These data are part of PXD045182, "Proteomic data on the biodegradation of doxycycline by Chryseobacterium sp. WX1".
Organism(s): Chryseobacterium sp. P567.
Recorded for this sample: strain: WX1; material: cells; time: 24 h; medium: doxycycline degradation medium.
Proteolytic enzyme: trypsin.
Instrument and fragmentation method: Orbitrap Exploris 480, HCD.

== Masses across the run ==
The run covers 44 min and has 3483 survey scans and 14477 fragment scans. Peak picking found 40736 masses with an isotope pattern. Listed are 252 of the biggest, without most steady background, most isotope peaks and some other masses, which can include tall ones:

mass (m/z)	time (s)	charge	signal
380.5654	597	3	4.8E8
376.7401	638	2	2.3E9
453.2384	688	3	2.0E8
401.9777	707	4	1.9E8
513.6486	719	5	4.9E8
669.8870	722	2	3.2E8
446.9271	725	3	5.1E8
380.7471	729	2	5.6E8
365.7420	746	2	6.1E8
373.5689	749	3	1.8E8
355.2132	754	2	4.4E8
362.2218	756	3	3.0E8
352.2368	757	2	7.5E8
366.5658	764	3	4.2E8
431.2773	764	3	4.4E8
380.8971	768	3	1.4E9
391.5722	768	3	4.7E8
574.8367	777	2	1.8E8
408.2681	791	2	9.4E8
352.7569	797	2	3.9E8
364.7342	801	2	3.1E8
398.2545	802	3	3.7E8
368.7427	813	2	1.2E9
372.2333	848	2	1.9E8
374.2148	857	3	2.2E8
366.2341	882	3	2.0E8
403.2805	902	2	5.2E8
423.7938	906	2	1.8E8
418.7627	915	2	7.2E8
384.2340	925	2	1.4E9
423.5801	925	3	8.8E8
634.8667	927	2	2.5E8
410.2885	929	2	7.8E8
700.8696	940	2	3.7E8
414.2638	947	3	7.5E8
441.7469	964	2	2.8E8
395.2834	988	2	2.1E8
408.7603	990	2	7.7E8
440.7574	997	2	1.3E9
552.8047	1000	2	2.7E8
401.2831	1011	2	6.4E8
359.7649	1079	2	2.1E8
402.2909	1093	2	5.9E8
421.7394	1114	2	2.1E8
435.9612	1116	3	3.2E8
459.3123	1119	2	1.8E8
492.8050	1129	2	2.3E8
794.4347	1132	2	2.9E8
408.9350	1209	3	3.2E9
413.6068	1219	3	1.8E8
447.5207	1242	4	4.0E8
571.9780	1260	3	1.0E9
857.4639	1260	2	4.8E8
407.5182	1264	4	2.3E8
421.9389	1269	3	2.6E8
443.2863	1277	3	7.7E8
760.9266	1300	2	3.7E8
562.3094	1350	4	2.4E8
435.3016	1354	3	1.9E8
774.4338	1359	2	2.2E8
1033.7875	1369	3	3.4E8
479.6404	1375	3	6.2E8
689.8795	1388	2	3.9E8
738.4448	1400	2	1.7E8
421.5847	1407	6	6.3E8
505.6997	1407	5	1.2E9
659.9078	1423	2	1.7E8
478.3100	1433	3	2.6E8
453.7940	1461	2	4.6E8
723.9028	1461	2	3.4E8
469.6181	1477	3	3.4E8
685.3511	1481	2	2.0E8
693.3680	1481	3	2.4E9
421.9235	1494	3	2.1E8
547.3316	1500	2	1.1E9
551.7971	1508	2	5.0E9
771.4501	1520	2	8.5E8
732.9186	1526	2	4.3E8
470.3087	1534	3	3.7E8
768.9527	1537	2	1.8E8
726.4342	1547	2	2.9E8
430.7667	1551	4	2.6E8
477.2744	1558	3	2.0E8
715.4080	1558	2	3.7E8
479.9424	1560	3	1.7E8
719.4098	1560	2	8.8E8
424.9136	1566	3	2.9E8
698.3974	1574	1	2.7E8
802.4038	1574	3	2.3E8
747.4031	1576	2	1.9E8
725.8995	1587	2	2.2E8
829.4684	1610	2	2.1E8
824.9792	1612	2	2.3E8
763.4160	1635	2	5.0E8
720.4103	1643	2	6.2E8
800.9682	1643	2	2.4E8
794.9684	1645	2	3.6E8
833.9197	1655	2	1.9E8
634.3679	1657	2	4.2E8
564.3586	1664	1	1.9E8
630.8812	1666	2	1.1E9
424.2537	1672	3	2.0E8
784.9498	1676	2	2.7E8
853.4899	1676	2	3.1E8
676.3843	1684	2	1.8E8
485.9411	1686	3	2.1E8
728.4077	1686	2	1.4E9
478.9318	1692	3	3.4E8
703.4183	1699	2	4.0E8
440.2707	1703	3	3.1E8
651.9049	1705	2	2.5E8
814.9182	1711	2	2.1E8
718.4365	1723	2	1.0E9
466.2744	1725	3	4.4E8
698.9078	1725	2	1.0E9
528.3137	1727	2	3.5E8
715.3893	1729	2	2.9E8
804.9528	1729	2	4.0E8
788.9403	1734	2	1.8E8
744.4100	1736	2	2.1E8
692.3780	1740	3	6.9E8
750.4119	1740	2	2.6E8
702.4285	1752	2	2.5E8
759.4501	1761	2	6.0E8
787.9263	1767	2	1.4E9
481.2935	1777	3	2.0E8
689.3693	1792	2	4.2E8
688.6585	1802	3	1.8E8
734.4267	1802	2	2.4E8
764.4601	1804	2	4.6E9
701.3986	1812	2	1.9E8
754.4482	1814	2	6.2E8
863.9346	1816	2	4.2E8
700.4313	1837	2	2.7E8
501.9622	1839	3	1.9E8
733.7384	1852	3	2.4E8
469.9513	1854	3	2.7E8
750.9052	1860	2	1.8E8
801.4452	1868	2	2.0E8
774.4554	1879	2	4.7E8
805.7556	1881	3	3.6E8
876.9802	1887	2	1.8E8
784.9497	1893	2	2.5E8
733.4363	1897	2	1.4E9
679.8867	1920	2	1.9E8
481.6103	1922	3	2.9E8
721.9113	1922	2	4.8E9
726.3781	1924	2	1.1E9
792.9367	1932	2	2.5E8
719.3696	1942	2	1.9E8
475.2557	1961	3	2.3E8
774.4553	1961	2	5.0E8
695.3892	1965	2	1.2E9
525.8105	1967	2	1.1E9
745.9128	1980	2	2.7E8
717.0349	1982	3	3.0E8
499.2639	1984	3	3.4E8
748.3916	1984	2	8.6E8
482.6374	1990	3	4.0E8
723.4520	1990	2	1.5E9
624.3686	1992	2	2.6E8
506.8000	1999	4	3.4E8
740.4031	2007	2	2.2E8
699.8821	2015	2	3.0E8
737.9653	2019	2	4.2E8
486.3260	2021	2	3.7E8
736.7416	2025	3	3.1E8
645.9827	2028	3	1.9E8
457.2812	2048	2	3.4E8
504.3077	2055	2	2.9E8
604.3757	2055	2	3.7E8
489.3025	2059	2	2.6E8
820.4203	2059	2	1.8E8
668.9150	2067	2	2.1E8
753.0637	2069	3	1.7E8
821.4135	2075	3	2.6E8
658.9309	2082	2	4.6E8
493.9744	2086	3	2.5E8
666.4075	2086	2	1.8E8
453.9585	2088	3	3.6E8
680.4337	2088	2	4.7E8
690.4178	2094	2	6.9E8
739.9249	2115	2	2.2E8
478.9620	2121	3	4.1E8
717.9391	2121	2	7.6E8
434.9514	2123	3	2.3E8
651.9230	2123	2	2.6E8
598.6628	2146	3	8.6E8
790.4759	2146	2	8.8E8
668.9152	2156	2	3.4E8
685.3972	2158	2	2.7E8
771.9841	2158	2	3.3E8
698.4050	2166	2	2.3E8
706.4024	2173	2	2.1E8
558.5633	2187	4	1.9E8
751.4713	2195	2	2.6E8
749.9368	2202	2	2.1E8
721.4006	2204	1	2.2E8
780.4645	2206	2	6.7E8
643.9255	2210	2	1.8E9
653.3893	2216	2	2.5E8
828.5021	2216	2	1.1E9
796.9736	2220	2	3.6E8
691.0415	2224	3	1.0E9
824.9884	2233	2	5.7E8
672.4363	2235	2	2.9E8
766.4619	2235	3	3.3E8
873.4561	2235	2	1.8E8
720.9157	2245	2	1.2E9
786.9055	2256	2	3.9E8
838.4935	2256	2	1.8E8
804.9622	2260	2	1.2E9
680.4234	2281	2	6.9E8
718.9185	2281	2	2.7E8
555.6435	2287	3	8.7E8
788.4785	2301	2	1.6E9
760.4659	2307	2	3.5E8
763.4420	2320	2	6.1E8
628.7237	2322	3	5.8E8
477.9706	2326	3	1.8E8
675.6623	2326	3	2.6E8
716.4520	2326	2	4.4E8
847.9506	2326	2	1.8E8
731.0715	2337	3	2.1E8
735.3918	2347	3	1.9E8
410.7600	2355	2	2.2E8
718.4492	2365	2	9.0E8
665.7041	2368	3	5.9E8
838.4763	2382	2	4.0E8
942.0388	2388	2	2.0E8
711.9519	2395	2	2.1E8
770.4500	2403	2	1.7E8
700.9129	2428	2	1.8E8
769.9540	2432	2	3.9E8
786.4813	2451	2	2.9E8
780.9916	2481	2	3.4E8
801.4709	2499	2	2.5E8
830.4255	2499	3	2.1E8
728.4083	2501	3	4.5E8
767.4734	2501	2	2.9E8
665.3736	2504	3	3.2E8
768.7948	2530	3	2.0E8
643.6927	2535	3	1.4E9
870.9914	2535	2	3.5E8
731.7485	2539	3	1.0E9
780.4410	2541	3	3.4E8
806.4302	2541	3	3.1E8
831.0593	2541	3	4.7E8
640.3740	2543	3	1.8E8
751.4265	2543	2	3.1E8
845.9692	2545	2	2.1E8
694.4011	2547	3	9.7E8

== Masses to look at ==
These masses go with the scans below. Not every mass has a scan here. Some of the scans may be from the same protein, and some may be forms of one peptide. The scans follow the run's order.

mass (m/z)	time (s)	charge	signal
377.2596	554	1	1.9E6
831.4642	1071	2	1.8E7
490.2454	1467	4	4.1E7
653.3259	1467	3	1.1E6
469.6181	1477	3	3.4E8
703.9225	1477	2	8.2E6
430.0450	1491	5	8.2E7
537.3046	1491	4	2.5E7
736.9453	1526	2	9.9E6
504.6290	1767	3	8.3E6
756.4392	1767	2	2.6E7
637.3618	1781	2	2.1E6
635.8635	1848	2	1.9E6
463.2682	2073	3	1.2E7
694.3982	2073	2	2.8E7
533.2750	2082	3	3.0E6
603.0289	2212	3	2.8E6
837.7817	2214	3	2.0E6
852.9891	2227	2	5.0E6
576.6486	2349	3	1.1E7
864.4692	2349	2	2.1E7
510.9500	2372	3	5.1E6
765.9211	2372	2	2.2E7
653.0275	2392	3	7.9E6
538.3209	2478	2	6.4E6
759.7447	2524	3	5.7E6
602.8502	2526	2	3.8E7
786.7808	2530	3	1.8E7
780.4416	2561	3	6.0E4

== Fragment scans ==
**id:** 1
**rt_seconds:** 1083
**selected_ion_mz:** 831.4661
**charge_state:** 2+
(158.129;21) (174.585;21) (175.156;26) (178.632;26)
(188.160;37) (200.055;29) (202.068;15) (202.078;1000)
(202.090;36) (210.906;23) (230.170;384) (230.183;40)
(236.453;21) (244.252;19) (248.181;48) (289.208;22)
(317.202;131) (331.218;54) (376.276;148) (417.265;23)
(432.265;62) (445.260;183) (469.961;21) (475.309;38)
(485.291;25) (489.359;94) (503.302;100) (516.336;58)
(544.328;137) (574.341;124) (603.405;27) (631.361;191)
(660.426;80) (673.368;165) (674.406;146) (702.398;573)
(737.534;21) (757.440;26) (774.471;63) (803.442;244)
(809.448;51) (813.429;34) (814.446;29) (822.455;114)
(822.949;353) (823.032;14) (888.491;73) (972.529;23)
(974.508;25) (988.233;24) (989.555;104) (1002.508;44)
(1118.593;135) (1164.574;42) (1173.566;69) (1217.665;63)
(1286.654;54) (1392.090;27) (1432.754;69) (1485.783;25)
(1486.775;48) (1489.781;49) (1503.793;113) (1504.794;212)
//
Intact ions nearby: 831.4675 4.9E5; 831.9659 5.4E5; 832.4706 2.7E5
Assignment: (+229.16)-SQVETNNGNLK(+229.16) (99%)
Peak assignments:
m/z 230.170: whole tag
m/z 289.208: a1
m/z 317.202: b1
m/z 376.276: y1
m/z 417.265: a2
m/z 445.260: b2
m/z 489.359: y2
m/z 516.336: a3
m/z 544.328: b3
m/z 603.405: y3
m/z 660.426: y4
m/z 673.368: b4
m/z 757.440: y5-17
m/z 774.471: y5
m/z 822.455: precursor-18^2
m/z 822.949: precursor-17^2
m/z 972.529: y7-17
m/z 974.508: a7
m/z 989.555: y7
m/z 1002.508: b7
m/z 1118.593: y8
m/z 1173.566: b9
m/z 1217.665: y9
m/z 1286.654: b10

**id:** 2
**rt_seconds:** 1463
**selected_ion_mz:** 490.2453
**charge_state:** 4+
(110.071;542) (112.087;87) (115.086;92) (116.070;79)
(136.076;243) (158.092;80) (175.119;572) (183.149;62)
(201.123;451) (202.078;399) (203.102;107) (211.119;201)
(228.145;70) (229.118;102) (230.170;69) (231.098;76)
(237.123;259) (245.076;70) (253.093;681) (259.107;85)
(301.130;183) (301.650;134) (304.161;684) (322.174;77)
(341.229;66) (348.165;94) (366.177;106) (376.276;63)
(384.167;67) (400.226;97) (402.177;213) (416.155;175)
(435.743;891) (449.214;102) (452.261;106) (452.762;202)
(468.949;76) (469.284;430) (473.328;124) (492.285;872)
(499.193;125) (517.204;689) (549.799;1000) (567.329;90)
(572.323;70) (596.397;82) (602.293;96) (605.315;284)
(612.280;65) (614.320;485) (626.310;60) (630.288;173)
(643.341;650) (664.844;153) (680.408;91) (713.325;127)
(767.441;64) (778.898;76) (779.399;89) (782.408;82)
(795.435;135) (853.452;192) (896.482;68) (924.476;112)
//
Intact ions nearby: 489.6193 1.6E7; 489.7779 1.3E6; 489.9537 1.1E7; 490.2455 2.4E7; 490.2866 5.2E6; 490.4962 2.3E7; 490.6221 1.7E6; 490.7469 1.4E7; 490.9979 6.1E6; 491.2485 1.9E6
Assignment: TYHDITEDIARPIEER (99%)
Peak assignments:
m/z 110.071: imm(H)
m/z 112.087: imm(R-17)
m/z 136.076: imm(Y)
m/z 158.092: y1-17
m/z 175.119: y1
m/z 201.123: internal DI-28
m/z 203.102: internal TE-28
m/z 228.145: internal AR
m/z 229.118: internal DI
m/z 231.098: internal TE
m/z 237.123: a2
m/z 245.076: internal ED
m/z 253.093: internal HD
m/z 259.107: b4^2
m/z 301.130: internal YH
m/z 304.161: y2
m/z 322.174: y5^2
m/z 341.229: internal IAR
m/z 366.177: internal HDI
m/z 384.167: b3-18
m/z 400.226: y6^2
m/z 402.177: b3
m/z 416.155: internal YHD
m/z 435.743: y7^2
m/z 492.285: y8^2
m/z 499.193: b4-18
m/z 517.204: b4
m/z 549.799: y9^2
m/z 602.293: a5
m/z 605.315: y10-18^2
m/z 612.280: b5-18
m/z 614.320: y10^2
m/z 626.310: y5-17
m/z 630.288: b5
m/z 643.341: y5
m/z 664.844: y11^2
m/z 713.325: b6-18
m/z 778.898: y13^2
m/z 779.399: y13^2+i
m/z 782.408: y6-17
m/z 853.452: y7-17

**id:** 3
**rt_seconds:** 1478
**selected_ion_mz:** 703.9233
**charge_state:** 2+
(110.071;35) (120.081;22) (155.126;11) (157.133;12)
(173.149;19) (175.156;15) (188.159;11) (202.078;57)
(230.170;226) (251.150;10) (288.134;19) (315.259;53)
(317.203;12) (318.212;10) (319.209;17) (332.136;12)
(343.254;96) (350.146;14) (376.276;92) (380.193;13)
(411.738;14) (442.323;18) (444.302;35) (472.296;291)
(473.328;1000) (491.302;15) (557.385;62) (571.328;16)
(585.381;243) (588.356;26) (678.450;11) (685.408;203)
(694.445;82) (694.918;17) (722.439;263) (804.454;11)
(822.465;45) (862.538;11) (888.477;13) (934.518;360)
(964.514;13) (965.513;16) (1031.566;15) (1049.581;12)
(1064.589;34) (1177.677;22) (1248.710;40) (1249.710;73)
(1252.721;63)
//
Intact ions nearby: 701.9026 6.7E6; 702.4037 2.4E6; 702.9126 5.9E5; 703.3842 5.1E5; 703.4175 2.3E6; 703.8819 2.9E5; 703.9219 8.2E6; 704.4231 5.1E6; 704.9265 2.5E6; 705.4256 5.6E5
Assignment: (+229.16)-LEIHPDPK(+229.16) (99%)
Peak assignments:
m/z 110.071: imm(H)
m/z 230.170: whole tag
m/z 251.150: internal IH
m/z 315.259: a1
m/z 343.254: b1
m/z 350.146: internal HPD
m/z 376.276: y1
m/z 380.193: internal EIH
m/z 411.738: y5^2
m/z 444.302: a2
m/z 472.296: b2
m/z 473.328: y2
m/z 557.385: a3
m/z 571.328: y3-17
m/z 585.381: b3
m/z 588.356: y3
m/z 685.408: y4
m/z 694.445: a4
m/z 694.918: precursor-18^2
m/z 722.439: b4
m/z 804.454: y5-18
m/z 822.465: y5
m/z 934.518: b6
m/z 1031.566: b7
m/z 1064.589: y7

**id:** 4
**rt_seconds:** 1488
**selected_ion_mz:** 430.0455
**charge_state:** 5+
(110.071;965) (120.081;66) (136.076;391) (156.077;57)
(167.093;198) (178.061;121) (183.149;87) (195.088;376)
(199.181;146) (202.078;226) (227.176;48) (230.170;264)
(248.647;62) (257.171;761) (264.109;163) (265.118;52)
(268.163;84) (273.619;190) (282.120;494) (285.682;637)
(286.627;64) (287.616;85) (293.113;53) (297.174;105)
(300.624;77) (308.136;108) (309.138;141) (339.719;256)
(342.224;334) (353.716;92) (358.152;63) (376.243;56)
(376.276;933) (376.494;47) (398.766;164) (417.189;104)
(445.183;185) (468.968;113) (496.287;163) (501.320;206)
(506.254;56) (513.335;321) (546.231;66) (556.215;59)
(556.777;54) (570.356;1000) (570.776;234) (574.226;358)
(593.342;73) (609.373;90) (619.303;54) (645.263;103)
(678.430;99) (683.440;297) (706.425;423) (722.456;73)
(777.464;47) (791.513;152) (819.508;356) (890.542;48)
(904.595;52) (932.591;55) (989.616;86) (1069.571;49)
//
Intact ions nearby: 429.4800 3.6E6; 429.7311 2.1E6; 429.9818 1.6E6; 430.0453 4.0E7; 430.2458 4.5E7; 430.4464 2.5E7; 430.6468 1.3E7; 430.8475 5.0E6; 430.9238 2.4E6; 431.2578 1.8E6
Assignment: SGHYEAPIREPLIIGHK(+229.16) (99%)
Peak assignments:
m/z 110.071: imm(H)
m/z 136.076: imm(Y)
m/z 167.093: internal GH-28
m/z 195.088: internal GH
m/z 199.181: internal LI-28
m/z 227.176: internal LI
m/z 230.170: whole tag
m/z 257.171: y2^2
m/z 264.109: b3-18
m/z 265.118: internal YE-28
m/z 282.120: b3
m/z 285.682: y3^2
m/z 287.616: b5^2
m/z 293.113: internal YE
m/z 342.224: y4^2
m/z 358.152: internal GHY
m/z 376.276: y1
m/z 398.766: y5^2
m/z 417.189: a4
m/z 445.183: b4
m/z 468.968: y10^3
m/z 496.287: internal PIRE
m/z 501.320: y11^3
m/z 506.254: b9^2
m/z 513.335: y2
m/z 546.231: a5
m/z 556.215: b5-18
m/z 570.356: y3
m/z 570.776: b10^2
m/z 574.226: b5
m/z 593.342: internal PIREP
m/z 619.303: b11^2
m/z 645.263: b6
m/z 683.440: y4
m/z 706.425: internal PIREPL

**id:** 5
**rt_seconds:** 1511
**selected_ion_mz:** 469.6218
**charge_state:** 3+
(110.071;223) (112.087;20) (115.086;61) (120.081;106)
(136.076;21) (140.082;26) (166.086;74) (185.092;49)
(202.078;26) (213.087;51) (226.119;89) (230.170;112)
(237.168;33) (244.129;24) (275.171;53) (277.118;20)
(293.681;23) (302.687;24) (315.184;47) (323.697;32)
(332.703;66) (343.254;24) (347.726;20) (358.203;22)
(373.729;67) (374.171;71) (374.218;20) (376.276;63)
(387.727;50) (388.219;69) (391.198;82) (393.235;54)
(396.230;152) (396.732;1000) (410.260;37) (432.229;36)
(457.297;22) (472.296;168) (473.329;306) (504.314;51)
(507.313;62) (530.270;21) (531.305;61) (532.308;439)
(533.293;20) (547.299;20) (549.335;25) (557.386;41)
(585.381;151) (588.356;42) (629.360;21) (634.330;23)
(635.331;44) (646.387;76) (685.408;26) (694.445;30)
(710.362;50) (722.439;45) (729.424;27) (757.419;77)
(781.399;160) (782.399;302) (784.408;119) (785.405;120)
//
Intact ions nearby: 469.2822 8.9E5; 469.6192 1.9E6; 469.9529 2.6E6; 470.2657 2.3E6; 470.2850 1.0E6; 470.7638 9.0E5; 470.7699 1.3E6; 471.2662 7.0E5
The same neutral mass as scan 3, at another charge. The peaks in common include that scan's b1, b2, b3, b4, y1, y2, y3 and y4.
Assignment: (+229.16)-LEIHPDPK(+229.16) (90%)
Peak assignments:
m/z 110.071: imm(H)
m/z 230.170: whole tag
m/z 237.168: y2^2
m/z 343.254: b1
m/z 376.276: y1
m/z 472.296: b2
m/z 473.329: y2
m/z 557.386: a3
m/z 585.381: b3
m/z 588.356: y3
m/z 685.408: y4
m/z 694.445: a4
m/z 722.439: b4

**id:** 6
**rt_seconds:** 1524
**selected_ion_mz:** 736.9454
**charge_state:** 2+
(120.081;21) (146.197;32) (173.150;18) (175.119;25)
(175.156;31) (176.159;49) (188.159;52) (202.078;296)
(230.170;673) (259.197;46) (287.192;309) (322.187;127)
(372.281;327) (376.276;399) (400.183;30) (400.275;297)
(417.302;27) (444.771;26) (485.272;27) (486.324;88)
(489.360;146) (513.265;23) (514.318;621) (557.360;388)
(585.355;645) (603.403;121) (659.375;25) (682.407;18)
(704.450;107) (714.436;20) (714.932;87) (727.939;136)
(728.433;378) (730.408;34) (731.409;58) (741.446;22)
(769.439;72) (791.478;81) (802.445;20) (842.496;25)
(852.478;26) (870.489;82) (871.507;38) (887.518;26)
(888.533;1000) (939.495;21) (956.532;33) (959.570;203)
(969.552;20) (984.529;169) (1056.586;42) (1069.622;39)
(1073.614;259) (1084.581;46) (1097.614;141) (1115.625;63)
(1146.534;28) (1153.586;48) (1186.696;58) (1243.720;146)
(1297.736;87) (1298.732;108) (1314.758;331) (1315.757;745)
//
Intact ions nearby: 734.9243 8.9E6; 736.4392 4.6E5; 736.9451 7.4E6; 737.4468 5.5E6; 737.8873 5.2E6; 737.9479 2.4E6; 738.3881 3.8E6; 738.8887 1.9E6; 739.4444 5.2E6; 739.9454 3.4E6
Assignment: (+229.16)-GINAPSTNLK(+229.16) (99%)
Peak assignments:
m/z 230.170: whole tag
m/z 259.197: a1
m/z 287.192: b1
m/z 372.281: a2
m/z 376.276: y1
m/z 400.183: internal PSTN
m/z 400.275: b2
m/z 444.771: y6^2
m/z 486.324: a3
m/z 489.360: y2
m/z 513.265: internal PSTNL
m/z 514.318: b3
m/z 557.360: a4
m/z 585.355: b4
m/z 603.403: y3
m/z 682.407: b5
m/z 704.450: y4
m/z 727.939: precursor-18^2
m/z 728.433: precursor-17^2
m/z 741.446: a6
m/z 769.439: b6
m/z 791.478: y5
m/z 842.496: a7
m/z 852.478: b7-18
m/z 870.489: b7
m/z 871.507: y6-17
m/z 888.533: y6
m/z 956.532: a8
m/z 959.570: y7
m/z 984.529: b8
m/z 1056.586: y8-17
m/z 1069.622: a9
m/z 1073.614: y8
m/z 1097.614: b9
m/z 1186.696: y9

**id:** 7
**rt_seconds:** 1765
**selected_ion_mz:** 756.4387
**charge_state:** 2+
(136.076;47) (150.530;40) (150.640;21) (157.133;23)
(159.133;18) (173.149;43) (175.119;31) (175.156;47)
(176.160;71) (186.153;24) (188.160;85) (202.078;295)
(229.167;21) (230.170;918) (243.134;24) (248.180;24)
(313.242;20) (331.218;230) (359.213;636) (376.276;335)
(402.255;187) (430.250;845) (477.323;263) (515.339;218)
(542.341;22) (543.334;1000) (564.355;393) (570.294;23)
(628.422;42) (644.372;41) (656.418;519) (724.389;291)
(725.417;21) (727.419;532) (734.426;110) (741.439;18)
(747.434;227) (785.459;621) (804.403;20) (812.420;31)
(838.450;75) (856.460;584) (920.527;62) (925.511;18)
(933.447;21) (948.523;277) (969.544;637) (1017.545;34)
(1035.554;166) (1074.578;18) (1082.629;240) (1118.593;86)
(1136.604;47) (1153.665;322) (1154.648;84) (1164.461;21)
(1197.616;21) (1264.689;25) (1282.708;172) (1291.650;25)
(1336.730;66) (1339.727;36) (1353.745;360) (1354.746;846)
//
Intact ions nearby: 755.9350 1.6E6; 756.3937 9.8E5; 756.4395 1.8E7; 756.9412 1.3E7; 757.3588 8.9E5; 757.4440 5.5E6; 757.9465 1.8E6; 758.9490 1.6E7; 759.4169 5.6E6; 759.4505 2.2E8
Assignment: (+229.16)-EAIIEYSTK(+229.16) (99%)
Peak assignments:
m/z 136.076: imm(Y)
m/z 230.170: whole tag
m/z 243.134: internal IE
m/z 331.218: a1
m/z 359.213: b1
m/z 376.276: y1
m/z 402.255: a2
m/z 430.250: b2
m/z 477.323: y2
m/z 515.339: a3
m/z 543.334: b3
m/z 564.355: y3
m/z 628.422: a4
m/z 656.418: b4
m/z 727.419: y4
m/z 747.434: precursor-18^2
m/z 785.459: b5
m/z 838.450: y5-18
m/z 856.460: y5
m/z 920.527: a6
m/z 948.523: b6
m/z 969.544: y6
m/z 1017.545: b7-18
m/z 1035.554: b7
m/z 1082.629: y7
m/z 1118.593: b8-18
m/z 1136.604: b8
m/z 1153.665: y8

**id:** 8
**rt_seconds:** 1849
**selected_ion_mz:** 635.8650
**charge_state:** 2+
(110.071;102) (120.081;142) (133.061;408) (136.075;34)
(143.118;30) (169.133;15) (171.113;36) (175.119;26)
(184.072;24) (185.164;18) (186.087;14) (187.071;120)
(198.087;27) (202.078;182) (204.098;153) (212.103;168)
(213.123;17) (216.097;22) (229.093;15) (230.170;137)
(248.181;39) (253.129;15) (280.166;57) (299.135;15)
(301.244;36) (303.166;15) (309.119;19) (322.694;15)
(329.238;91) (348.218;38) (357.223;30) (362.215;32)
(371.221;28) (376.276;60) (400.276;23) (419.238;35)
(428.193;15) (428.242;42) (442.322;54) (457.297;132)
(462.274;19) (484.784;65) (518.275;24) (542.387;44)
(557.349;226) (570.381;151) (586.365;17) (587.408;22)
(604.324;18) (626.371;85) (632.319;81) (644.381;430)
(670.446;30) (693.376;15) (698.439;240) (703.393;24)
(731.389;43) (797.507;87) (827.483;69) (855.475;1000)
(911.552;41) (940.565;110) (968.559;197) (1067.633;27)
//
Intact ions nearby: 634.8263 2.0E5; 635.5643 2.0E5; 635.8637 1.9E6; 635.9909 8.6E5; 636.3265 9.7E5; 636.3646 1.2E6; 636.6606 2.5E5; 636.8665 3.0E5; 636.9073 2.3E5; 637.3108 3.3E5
Assignment: (+229.16)-VIDSPNIVAN (99%)
Peak assignments:
m/z 133.061: y1
m/z 143.118: internal VA-28
m/z 171.113: internal VA
m/z 186.087: y2-18
m/z 187.071: y2-17
m/z 204.098: y2
m/z 212.103: internal PN
m/z 230.170: whole tag
m/z 299.135: internal SPN
m/z 301.244: a1
m/z 303.166: y3
m/z 329.238: b1
m/z 442.322: b2
m/z 557.349: b3
m/z 626.371: b4-18
m/z 644.381: b4
m/z 827.483: a6
m/z 855.475: b6
m/z 940.565: a7
m/z 968.559: b7
m/z 1067.633: b8

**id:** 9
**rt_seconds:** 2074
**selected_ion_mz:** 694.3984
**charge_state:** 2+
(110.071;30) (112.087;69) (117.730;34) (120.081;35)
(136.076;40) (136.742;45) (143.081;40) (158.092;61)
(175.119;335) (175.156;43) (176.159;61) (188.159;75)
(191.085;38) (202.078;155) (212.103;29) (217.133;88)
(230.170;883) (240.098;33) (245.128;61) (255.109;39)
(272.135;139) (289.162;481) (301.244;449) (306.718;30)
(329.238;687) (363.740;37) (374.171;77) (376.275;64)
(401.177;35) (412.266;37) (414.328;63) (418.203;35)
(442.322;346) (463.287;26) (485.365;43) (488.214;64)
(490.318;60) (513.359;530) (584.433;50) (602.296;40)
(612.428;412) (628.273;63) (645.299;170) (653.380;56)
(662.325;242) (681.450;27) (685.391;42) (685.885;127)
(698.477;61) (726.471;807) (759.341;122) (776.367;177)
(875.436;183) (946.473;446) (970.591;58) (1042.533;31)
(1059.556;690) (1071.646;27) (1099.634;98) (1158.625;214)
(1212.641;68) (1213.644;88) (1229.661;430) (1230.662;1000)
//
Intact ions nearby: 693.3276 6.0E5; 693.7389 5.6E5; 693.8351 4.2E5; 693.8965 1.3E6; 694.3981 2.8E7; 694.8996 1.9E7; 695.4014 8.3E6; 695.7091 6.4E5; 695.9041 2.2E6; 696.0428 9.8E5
Assignment: (+229.16)-VIAVNPFENR (99%)
Peak assignments:
m/z 112.087: imm(R-17)
m/z 120.081: imm(F)
m/z 158.092: y1-17
m/z 175.119: y1
m/z 212.103: internal NP
m/z 217.133: internal PF-28
m/z 230.170: whole tag
m/z 245.128: internal PF
m/z 272.135: y2-17
m/z 289.162: y2
m/z 301.244: a1
m/z 329.238: b1
m/z 374.171: internal PFE
m/z 401.177: y3-17
m/z 414.328: a2
m/z 418.203: y3
m/z 442.322: b2
m/z 485.365: a3
m/z 488.214: internal NPFE
m/z 513.359: b3
m/z 584.433: a4
m/z 612.428: b4
m/z 645.299: y5-17
m/z 662.325: y5
m/z 685.391: precursor-18^2
m/z 685.885: precursor-17^2
m/z 698.477: a5
m/z 726.471: b5
m/z 759.341: y6-17
m/z 776.367: y6
m/z 875.436: y7
m/z 946.473: y8
m/z 970.591: b7
m/z 1042.533: y9-17
m/z 1059.556: y9
m/z 1071.646: a8
m/z 1099.634: b8

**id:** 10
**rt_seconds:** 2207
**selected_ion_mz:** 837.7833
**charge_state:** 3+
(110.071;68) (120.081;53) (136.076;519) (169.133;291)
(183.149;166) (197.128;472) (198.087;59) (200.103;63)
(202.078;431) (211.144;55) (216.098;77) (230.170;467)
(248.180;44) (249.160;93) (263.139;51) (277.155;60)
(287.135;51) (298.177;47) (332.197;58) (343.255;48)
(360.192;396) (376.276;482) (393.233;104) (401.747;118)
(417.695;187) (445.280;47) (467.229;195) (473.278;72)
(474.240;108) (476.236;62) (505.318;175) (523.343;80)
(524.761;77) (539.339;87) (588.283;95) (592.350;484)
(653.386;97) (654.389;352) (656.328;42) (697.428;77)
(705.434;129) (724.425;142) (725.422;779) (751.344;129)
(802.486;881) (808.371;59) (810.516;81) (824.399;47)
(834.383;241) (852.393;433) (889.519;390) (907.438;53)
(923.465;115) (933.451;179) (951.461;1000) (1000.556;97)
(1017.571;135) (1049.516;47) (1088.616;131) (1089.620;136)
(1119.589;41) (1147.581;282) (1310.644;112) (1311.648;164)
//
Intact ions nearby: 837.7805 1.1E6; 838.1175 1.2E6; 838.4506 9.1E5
Assignment: (+229.16)-EN(+0.98)NYTVPVYIAQSPISEK(+229.16) (85%); or (+229.16)-ENN(+0.98)YTVPVYIAQSPISEK(+229.16) (5%)
Same sequence; the site is what is uncertain.
Peak assignments for the leading candidate:
m/z 136.076: imm(Y)
m/z 169.133: internal VP-28
m/z 183.149: internal PI-28
m/z 197.128: internal VP
m/z 198.087: internal QS-18
m/z 200.103: internal AQ
m/z 211.144: internal PI
m/z 216.098: internal QS
m/z 230.170: whole tag
m/z 249.160: internal YI-28
m/z 263.139: internal VY
m/z 277.155: internal YI
m/z 287.135: internal AQS
m/z 298.177: internal TVP
m/z 360.192: internal PVY
m/z 376.276: y1
m/z 393.233: y5-17^2
m/z 401.747: y5^2
m/z 473.278: internal PVYI
m/z 474.240: b2
m/z 505.318: y2
m/z 588.283: b3
m/z 592.350: y3
m/z 705.434: y4
m/z 751.344: b4
m/z 802.486: y5
m/z 824.399: a5
m/z 834.383: b5-18
m/z 852.393: b5
m/z 889.519: y6
m/z 923.465: a6
m/z 933.451: b6-18
m/z 951.461: b6
m/z 1000.556: y7-17
m/z 1017.571: y7
m/z 1088.616: y8
m/z 1089.620: y8+i
m/z 1119.589: a8
m/z 1147.581: b8
m/z 1310.644: b9
m/z 1311.648: b9+i

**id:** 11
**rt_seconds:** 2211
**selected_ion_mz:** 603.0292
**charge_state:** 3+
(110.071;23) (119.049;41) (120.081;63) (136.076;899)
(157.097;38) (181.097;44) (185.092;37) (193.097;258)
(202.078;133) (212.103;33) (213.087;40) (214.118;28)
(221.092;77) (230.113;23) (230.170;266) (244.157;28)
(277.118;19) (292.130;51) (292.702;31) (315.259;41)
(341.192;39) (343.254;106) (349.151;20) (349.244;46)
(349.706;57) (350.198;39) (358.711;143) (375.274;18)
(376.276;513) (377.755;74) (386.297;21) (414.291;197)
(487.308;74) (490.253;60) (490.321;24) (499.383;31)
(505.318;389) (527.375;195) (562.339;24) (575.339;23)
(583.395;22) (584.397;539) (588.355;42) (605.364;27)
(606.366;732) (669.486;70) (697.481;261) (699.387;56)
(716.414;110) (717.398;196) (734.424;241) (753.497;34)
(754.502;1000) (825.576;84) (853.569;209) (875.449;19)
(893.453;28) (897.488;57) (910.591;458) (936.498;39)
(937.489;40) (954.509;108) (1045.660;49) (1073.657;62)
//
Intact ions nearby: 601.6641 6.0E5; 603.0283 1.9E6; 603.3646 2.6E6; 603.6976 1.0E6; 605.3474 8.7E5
Assignment: (+229.16)-LAIGLGVGYQTEK(+229.16) (99%)
Peak assignments:
m/z 136.076: imm(Y)
m/z 157.097: internal GV
m/z 193.097: internal GY-28
m/z 212.103: internal QT-18
m/z 214.118: internal GVG
m/z 221.092: internal GY
m/z 230.113: internal QT
m/z 230.170: whole tag
m/z 244.157: y2-18^2
m/z 292.130: internal YQ
m/z 315.259: a1
m/z 343.254: b1
m/z 349.151: internal GYQ
m/z 358.711: y4-18^2
m/z 376.276: y1
m/z 386.297: a2
m/z 414.291: b2
m/z 487.308: y2-18
m/z 499.383: a3
m/z 505.318: y2
m/z 527.375: b3
m/z 584.397: b4
m/z 588.355: y3-18
m/z 606.366: y3
m/z 669.486: a5
m/z 697.481: b5
m/z 716.414: y4-18
m/z 717.398: y4-17
m/z 734.424: y4
m/z 754.502: b6
m/z 825.576: a7
m/z 853.569: b7
m/z 897.488: y5
m/z 910.591: b8
m/z 936.498: y6-18
m/z 937.489: y6-17
m/z 954.509: y6
m/z 1045.660: a9
m/z 1073.657: b9

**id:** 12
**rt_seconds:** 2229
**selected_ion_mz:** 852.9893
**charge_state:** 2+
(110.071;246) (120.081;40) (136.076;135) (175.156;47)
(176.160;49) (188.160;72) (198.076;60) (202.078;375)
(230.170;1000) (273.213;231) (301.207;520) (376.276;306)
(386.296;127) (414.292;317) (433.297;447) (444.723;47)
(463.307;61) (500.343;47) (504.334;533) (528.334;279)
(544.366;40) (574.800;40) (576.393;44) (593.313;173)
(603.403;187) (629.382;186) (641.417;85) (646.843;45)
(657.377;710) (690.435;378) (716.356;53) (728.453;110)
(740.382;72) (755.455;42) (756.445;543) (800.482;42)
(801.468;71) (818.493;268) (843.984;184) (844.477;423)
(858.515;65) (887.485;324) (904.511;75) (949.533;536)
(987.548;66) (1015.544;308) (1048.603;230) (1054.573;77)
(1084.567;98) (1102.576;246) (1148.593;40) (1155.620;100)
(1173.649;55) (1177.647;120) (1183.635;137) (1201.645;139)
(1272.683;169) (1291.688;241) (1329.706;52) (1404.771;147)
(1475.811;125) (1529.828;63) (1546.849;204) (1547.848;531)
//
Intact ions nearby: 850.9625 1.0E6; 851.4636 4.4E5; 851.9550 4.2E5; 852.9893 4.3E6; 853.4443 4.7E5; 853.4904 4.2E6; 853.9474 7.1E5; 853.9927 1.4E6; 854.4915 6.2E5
Assignment: (+229.16)-ALNEVMQSVAGK(+229.16) (99%)
Peak assignments:
m/z 230.170: whole tag
m/z 273.213: a1
m/z 301.207: b1
m/z 376.276: y1
m/z 386.296: a2
m/z 414.292: b2
m/z 433.297: y2
m/z 500.343: a3
m/z 504.334: y3
m/z 528.334: b3
m/z 603.403: y4
m/z 629.382: a4
m/z 657.377: b4
m/z 690.435: y5
m/z 728.453: a5
m/z 756.445: b5
m/z 800.482: y6-18
m/z 801.468: y6-17
m/z 818.493: y6
m/z 843.984: precursor-18^2
m/z 844.477: precursor-17^2
m/z 887.485: b6
m/z 949.533: y7
m/z 987.548: a7
m/z 1015.544: b7
m/z 1048.603: y8
m/z 1084.567: b8-18
m/z 1102.576: b8
m/z 1173.649: a9
m/z 1177.647: y9
m/z 1183.635: b9-18
m/z 1201.645: b9
m/z 1272.683: b10
m/z 1291.688: y10
m/z 1329.706: b11
m/z 1404.771: y11

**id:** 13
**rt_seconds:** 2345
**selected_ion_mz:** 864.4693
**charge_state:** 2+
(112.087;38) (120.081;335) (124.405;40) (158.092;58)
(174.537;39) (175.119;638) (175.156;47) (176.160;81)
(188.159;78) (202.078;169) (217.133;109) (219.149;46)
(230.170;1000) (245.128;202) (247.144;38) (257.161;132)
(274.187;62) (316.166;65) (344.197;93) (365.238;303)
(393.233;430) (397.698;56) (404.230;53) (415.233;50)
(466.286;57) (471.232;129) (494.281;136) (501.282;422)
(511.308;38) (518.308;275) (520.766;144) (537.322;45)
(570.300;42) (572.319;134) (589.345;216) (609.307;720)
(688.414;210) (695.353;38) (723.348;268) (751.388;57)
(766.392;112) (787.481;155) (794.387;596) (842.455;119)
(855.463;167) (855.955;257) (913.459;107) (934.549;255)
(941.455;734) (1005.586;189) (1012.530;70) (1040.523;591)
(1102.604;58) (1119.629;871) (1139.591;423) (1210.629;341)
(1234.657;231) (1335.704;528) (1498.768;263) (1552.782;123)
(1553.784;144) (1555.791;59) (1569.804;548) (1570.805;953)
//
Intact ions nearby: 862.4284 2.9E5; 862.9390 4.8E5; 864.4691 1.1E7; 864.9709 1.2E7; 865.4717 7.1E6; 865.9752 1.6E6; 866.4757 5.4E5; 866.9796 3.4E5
Assignment: (+229.16)-YTDNAFVVAPFVR (99%)
Peak assignments:
m/z 112.087: imm(R-17)
m/z 120.081: imm(F)
m/z 158.092: y1-17
m/z 175.119: y1
m/z 217.133: internal PF-28
m/z 219.149: internal FV-28
m/z 230.170: whole tag
m/z 245.128: internal PF
m/z 247.144: internal FV
m/z 257.161: y2-17
m/z 274.187: y2
m/z 316.166: internal APF
m/z 344.197: internal PFV
m/z 365.238: a1
m/z 393.233: b1
m/z 404.230: y3-17
m/z 415.233: internal VAPF
m/z 466.286: a2
m/z 494.281: b2
m/z 501.282: y4-17
m/z 518.308: y4
m/z 572.319: y5-17
m/z 589.345: y5
m/z 609.307: b3
m/z 688.414: y6
m/z 695.353: a4
m/z 723.348: b4
m/z 766.392: a5
m/z 787.481: y7
m/z 794.387: b5
m/z 855.463: precursor-18^2
m/z 855.955: precursor-17^2
m/z 913.459: a6
m/z 934.549: y8
m/z 941.455: b6
m/z 1005.586: y9
m/z 1012.530: a7
m/z 1040.523: b7
m/z 1102.604: y10-17
m/z 1119.629: y10
m/z 1139.591: b8
m/z 1210.629: b9
m/z 1234.657: y11
m/z 1335.704: y12

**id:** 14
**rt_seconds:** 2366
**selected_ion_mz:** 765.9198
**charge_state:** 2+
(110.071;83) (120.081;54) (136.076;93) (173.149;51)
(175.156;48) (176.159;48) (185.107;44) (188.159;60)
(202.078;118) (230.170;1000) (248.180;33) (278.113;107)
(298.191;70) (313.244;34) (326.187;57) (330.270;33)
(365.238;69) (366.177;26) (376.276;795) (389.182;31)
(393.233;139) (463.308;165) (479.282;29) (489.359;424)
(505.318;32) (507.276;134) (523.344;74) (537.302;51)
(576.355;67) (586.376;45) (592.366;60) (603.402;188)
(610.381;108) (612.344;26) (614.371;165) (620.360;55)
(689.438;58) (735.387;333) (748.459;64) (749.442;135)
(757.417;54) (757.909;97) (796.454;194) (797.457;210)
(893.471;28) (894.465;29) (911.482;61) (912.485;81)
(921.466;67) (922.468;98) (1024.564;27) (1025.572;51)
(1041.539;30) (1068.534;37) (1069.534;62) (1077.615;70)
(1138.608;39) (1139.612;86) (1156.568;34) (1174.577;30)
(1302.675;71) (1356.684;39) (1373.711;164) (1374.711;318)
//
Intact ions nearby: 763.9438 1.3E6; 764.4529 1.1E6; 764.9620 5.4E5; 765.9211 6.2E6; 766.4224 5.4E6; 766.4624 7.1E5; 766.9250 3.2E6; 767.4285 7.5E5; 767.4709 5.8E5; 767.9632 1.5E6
Assignment: (+229.16)-YNLDWFSK(+229.16) (99%)
Peak assignments:
m/z 120.081: imm(F)
m/z 136.076: imm(Y)
m/z 230.170: whole tag
m/z 365.238: a1
m/z 376.276: y1
m/z 393.233: b1
m/z 463.308: y2
m/z 479.282: a2
m/z 507.276: b2
m/z 592.366: a3
m/z 610.381: y3
m/z 620.360: b3
m/z 735.387: b4
m/z 796.454: y4
m/z 893.471: y5-18
m/z 911.482: y5
m/z 921.466: b5
m/z 1024.564: y6
m/z 1068.534: b6
m/z 1138.608: y7

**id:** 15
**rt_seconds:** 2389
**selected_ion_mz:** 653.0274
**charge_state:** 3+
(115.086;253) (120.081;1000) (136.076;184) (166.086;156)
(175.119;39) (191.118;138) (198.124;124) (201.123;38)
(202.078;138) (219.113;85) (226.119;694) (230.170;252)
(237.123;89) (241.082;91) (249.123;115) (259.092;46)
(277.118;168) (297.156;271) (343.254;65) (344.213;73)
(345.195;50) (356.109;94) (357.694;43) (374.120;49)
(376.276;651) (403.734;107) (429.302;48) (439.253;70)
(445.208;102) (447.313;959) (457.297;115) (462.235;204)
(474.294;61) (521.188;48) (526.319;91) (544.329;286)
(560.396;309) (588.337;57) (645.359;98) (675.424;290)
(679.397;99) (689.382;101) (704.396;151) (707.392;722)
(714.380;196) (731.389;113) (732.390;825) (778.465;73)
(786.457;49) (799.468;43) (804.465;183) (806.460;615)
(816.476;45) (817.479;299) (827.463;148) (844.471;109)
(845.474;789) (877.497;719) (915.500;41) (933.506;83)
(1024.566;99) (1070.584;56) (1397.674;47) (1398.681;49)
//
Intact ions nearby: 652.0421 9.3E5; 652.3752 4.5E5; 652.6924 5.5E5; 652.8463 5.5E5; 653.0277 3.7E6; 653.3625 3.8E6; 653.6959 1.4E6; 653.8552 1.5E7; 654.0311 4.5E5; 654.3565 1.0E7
Assignment: (+229.16)-NLSYVAFEEDLAK(+229.16) (99%)
Peak assignments:
m/z 120.081: imm(F)
m/z 136.076: imm(Y)
m/z 191.118: internal AF-28
m/z 201.123: internal LS
m/z 219.113: internal AF
m/z 230.170: whole tag
m/z 241.082: internal EE-18
m/z 249.123: internal FE-28
m/z 259.092: internal EE
m/z 277.118: internal FE
m/z 344.213: b1
m/z 356.109: internal EED-18
m/z 374.120: internal EED
m/z 376.276: y1
m/z 429.302: a2
m/z 447.313: y2
m/z 457.297: b2
m/z 521.188: internal FEED
m/z 526.319: b3-18
m/z 544.329: b3
m/z 560.396: y3
m/z 675.424: y4
m/z 679.397: a4
m/z 689.382: b4-18
m/z 707.392: b4
m/z 778.465: a5
m/z 786.457: y5-18
m/z 804.465: y5
m/z 806.460: b5
m/z 877.497: b6
m/z 915.500: y6-18
m/z 933.506: y6
m/z 1024.566: b7
m/z 1397.674: b10
m/z 1398.681: b10+i

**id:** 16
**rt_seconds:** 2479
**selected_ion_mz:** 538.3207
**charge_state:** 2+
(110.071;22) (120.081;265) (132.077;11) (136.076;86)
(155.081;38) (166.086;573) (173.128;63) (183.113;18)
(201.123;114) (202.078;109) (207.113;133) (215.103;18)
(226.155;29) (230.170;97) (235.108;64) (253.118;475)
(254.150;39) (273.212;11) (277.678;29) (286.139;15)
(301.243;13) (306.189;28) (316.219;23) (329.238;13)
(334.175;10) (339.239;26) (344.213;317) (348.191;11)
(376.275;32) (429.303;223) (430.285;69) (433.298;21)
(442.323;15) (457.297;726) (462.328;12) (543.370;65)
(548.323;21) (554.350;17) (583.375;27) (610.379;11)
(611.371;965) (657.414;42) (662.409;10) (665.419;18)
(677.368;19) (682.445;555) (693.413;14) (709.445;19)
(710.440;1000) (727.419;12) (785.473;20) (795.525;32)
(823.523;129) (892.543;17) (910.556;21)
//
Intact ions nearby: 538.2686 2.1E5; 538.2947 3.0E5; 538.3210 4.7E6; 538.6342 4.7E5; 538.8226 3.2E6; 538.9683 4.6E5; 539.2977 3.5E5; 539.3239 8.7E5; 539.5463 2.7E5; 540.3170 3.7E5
Assignment: (+229.16)-NIPGVISF (99%)
Peak assignments:
m/z 120.081: imm(F)
m/z 155.081: internal PG
m/z 166.086: y1
m/z 173.128: internal IS-28
m/z 183.113: internal IS-18
m/z 201.123: internal IS
m/z 230.170: whole tag
m/z 235.108: y2-18
m/z 253.118: y2
m/z 254.150: internal PGV
m/z 316.219: a1
m/z 344.213: b1
m/z 348.191: y3-18
m/z 429.303: a2
m/z 457.297: b2
m/z 554.350: b3
m/z 583.375: a4
m/z 611.371: b4
m/z 682.445: a5
m/z 693.413: b5-17
m/z 710.440: b5
m/z 795.525: a6
m/z 823.523: b6
m/z 892.543: b7-18
m/z 910.556: b7

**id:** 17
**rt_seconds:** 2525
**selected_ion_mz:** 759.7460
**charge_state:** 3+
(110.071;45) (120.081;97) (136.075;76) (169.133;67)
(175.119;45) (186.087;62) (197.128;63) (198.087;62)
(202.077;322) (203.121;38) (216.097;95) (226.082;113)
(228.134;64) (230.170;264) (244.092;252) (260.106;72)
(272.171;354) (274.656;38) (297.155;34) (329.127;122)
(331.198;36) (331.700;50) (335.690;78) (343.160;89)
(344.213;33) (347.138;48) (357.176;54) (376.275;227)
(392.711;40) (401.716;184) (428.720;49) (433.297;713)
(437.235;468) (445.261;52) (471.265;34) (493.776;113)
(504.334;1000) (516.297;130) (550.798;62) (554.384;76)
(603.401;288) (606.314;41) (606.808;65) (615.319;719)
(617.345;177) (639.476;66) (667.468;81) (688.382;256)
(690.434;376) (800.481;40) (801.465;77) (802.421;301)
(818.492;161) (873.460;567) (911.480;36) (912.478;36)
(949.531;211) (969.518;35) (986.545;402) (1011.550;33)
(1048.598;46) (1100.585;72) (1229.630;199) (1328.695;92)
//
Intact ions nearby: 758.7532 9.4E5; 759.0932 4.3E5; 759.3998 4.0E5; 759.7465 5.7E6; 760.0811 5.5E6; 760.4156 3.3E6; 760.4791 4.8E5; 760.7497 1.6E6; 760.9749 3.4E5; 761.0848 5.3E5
Compared with scan 12, this peptide measures about 572.25 Da heavier. Recurring here: that scan's y1, y2, y3, y4, y5, y6, y7 and y8. Moved by the same mass: that scan's b1 to 873.460 (b7 here), b2 to 986.545 (b8 here), b3 to 1100.585 (b9 here), b4 to 1229.630 (b10 here), b5 to 1328.695 (b11 here).
Assignment: (+229.16)-NTATANALNEVMQSVAGK(+229.16) (99%)
Peak assignments:
m/z 186.087: internal AN
m/z 198.087: internal QS-18
m/z 216.097: internal QS
m/z 226.082: internal NE-18
m/z 228.134: internal LN
m/z 230.170: whole tag
m/z 244.092: internal NE
m/z 260.106: internal MQ
m/z 329.127: internal MQS-18
m/z 343.160: internal NEV
m/z 344.213: b1
m/z 347.138: internal MQS
m/z 357.176: internal LNE
m/z 376.275: y1
m/z 433.297: y2
m/z 445.261: b2
m/z 504.334: y3
m/z 516.297: b3
m/z 603.401: y4
m/z 617.345: b4
m/z 688.382: b5
m/z 690.434: y5
m/z 800.481: y6-18
m/z 801.465: y6-17
m/z 802.421: b6
m/z 818.492: y6
m/z 873.460: b7
m/z 949.531: y7
m/z 969.518: b8-17
m/z 986.545: b8
m/z 1048.598: y8
m/z 1100.585: b9
m/z 1229.630: b10
m/z 1328.695: b11

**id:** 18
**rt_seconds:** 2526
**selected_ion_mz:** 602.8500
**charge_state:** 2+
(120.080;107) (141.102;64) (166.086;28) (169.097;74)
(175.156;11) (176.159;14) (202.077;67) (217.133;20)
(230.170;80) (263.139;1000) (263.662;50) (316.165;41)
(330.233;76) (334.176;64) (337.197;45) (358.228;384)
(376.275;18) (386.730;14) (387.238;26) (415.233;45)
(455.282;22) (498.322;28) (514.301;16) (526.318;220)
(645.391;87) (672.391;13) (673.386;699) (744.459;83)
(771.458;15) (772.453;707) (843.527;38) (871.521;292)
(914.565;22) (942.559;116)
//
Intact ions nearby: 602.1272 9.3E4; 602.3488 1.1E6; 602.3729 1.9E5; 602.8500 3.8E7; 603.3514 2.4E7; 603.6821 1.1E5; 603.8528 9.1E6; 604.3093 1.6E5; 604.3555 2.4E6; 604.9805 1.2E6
Assignment: (+229.16)-QPAFVVAPF (99%)
Peak assignments:
m/z 120.080: imm(F)
m/z 141.102: internal PA-28
m/z 166.086: y1
m/z 169.097: internal PA
m/z 230.170: whole tag
m/z 263.139: y2
m/z 316.165: y3-18
m/z 330.233: a1
m/z 334.176: y3
m/z 358.228: b1
m/z 415.233: y4-18
m/z 455.282: b2
m/z 498.322: a3
m/z 514.301: internal PAFVV
m/z 526.318: b3
m/z 645.391: a4
m/z 673.386: b4
m/z 744.459: a5
m/z 772.453: b5
m/z 843.527: a6
m/z 871.521: b6
m/z 914.565: a7
m/z 942.559: b7

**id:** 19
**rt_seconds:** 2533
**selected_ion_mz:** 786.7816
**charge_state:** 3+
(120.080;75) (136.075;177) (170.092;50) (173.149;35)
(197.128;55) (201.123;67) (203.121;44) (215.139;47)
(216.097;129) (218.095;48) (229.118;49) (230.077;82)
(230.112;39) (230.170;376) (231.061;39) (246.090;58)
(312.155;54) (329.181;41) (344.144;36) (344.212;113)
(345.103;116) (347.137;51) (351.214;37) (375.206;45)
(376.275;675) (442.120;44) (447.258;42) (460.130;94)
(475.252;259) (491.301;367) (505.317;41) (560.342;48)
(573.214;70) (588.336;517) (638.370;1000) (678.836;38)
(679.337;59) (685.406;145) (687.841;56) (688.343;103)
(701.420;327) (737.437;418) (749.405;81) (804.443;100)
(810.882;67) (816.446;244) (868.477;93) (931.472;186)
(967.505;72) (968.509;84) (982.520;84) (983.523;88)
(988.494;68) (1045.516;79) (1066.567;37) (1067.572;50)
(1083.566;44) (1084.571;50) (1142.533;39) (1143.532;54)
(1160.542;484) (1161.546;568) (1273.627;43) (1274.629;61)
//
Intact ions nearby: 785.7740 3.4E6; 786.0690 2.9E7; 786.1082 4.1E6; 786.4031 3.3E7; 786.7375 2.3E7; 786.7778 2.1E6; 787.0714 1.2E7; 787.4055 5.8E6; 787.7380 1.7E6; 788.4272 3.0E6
Assignment: no reliable match

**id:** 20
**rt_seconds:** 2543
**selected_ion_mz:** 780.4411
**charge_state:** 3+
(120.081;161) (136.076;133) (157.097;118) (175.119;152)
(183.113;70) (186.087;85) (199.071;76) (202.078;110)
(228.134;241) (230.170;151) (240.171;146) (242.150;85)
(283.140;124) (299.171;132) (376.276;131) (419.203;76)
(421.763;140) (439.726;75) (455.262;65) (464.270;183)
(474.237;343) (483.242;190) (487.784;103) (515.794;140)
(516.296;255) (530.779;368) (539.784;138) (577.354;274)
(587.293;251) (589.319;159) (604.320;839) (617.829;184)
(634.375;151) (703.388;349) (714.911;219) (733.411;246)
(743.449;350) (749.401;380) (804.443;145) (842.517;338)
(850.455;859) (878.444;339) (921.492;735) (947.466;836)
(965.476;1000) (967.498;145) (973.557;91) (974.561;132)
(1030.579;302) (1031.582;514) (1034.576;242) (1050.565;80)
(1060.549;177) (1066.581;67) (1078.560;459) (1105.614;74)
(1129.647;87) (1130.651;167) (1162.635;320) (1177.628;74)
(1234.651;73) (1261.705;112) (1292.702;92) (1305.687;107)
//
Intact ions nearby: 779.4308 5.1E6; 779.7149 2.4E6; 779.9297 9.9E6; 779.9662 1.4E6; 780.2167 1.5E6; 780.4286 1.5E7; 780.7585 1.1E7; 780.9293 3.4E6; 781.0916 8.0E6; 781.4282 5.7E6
Assignment: (+229.16)-LGFEQYVTQVVIPMEK(+229.16) (90%)
Peak assignments:
m/z 120.081: imm(F)
m/z 136.076: imm(Y)
m/z 230.170: whole tag
m/z 376.276: y1
m/z 733.411: y4
m/z 804.443: b5
m/z 1066.581: b7

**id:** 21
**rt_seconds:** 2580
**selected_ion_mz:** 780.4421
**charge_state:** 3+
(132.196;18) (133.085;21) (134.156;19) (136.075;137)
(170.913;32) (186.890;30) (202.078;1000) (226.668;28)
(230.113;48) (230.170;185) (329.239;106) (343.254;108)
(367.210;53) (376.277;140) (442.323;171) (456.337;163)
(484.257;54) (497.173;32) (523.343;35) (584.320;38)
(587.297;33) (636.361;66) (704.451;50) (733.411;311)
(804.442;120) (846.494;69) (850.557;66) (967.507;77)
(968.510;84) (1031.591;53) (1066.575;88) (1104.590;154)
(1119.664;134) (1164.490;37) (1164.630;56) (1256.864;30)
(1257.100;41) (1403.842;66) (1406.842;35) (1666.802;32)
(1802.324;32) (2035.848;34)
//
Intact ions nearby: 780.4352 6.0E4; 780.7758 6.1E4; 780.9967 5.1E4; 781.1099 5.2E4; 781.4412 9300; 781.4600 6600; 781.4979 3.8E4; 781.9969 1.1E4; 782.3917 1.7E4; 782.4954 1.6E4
The same precursor as scan 20. Shared peaks include that scan's b5, b7, y1 and y4.
Assignment: (+229.16)-LGFEQYVTQVVIPMEK(+229.16) (99%)
Peak assignments:
m/z 136.075: imm(Y)
m/z 230.170: whole tag
m/z 343.254: b1
m/z 367.210: y4^2
m/z 376.277: y1
m/z 636.361: y3
m/z 733.411: y4
m/z 804.442: b5
m/z 846.494: y5
m/z 967.507: b6
m/z 968.510: b6+i
m/z 1066.575: b7

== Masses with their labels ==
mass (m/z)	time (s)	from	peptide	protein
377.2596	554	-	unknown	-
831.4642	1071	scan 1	(+229.16)-SQVETNNGNLK(+229.16)	Porin family protein (A0A411DI92)
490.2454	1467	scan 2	TYHDITEDIARPIEER	Hydrogenase (A0A1Z3W6N2)
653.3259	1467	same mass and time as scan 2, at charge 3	TYHDITEDIARPIEER	Hydrogenase (A0A1Z3W6N2)
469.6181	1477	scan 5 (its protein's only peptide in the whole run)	(+229.16)-LEIHPDPK(+229.16)	thiG (rests on one peptide)
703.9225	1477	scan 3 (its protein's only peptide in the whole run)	(+229.16)-LEIHPDPK(+229.16)	thiG (rests on one peptide)
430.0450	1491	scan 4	SGHYEAPIREPLIIGHK(+229.16)	Hydrogenase (A0A1Z3W6N2)
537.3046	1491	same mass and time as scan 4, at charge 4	SGHYEAPIREPLIIGHK(+229.16)	Hydrogenase (A0A1Z3W6N2)
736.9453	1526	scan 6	(+229.16)-GINAPSTNLK(+229.16)	TlpA family protein disulfide reductase (A0A1Z3W567)
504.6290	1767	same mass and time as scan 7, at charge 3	(+229.16)-EAIIEYSTK(+229.16)	murI
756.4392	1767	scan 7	(+229.16)-EAIIEYSTK(+229.16)	murI
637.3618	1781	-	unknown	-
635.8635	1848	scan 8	(+229.16)-VIDSPNIVAN	murI
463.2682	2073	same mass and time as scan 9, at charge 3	(+229.16)-VIAVNPFENR	Lysophospholipid acyltransferase family protein (A0A411DJ29)
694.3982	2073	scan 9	(+229.16)-VIAVNPFENR	Lysophospholipid acyltransferase family protein (A0A411DJ29)
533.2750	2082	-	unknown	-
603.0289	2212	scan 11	(+229.16)-LAIGLGVGYQTEK(+229.16)	Porin family protein (A0A411DI92)
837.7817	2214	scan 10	(+229.16)-EN(+0.98)NYTVPVYIAQSPISEK(+229.16) (site uncertain)	TlpA family protein disulfide reductase (A0A1Z3W567)
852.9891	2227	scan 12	(+229.16)-ALNEVMQSVAGK(+229.16)	murI
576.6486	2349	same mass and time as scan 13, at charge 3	(+229.16)-YTDNAFVVAPFVR	a variant or close relative of Porin family protein (A0A411DI92)
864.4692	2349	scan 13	(+229.16)-YTDNAFVVAPFVR	a variant or close relative of Porin family protein (A0A411DI92)
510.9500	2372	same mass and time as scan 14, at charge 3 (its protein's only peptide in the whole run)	(+229.16)-YNLDWFSK(+229.16)	M1 family peptidase (A0A411DSI4) (rests on one peptide)
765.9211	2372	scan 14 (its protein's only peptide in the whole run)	(+229.16)-YNLDWFSK(+229.16)	M1 family peptidase (A0A411DSI4) (rests on one peptide)
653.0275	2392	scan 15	(+229.16)-NLSYVAFEEDLAK(+229.16)	Lysophospholipid acyltransferase family protein (A0A411DJ29)
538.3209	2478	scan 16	(+229.16)-NIPGVISF	nusG
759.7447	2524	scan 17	(+229.16)-NTATANALNEVMQSVAGK(+229.16)	murI
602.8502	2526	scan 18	(+229.16)-QPAFVVAPF	Porin family protein (A0A411DI92)
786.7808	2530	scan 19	unknown	-
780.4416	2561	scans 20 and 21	(+229.16)-LGFEQYVTQVVIPMEK(+229.16)	nusG

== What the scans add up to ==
- Scans 1, 11, 13 and 18: 4 peptides of Porin family protein (EU348_02495, A0A411DI92, Chryseobacterium indologenes) or of its close relatives.
- Scans 2 and 4: 2 peptides of Hydrogenase (EG352_15725, A0A1Z3W6N2, Chryseobacterium indologenes). These scans cover residues 2-34 of its 465 residues.
- Scans 6 and 10: 2 peptides of TlpA family protein disulfide reductase (EG352_11505, A0A1Z3W567, Chryseobacterium indologenes). These scans cover residues 54-63 and 120-137 of its 179 residues.
- Scans 7, 8, 12 and 17: 4 peptides of Glutamate racemase (murI, A0AAJ1R8K8, Chryseobacterium gambrini). These scans cover residues 59-67, 85-102 and 216-225 of its 276 residues.
- Scans 9 and 15: 2 peptides of Lysophospholipid acyltransferase family protein (EU348_03975, A0A411DJ29, Chryseobacterium indologenes). These scans cover residues 62-74 and 126-135 of its 613 residues.
- Scans 16, 20 and 21: 2 peptides of Transcription termination/antitermination protein NusG (nusG, A0A0N0ZW52, Chryseobacterium indologenes). These scans cover residues 30-45 and 82-89 of its 180 residues.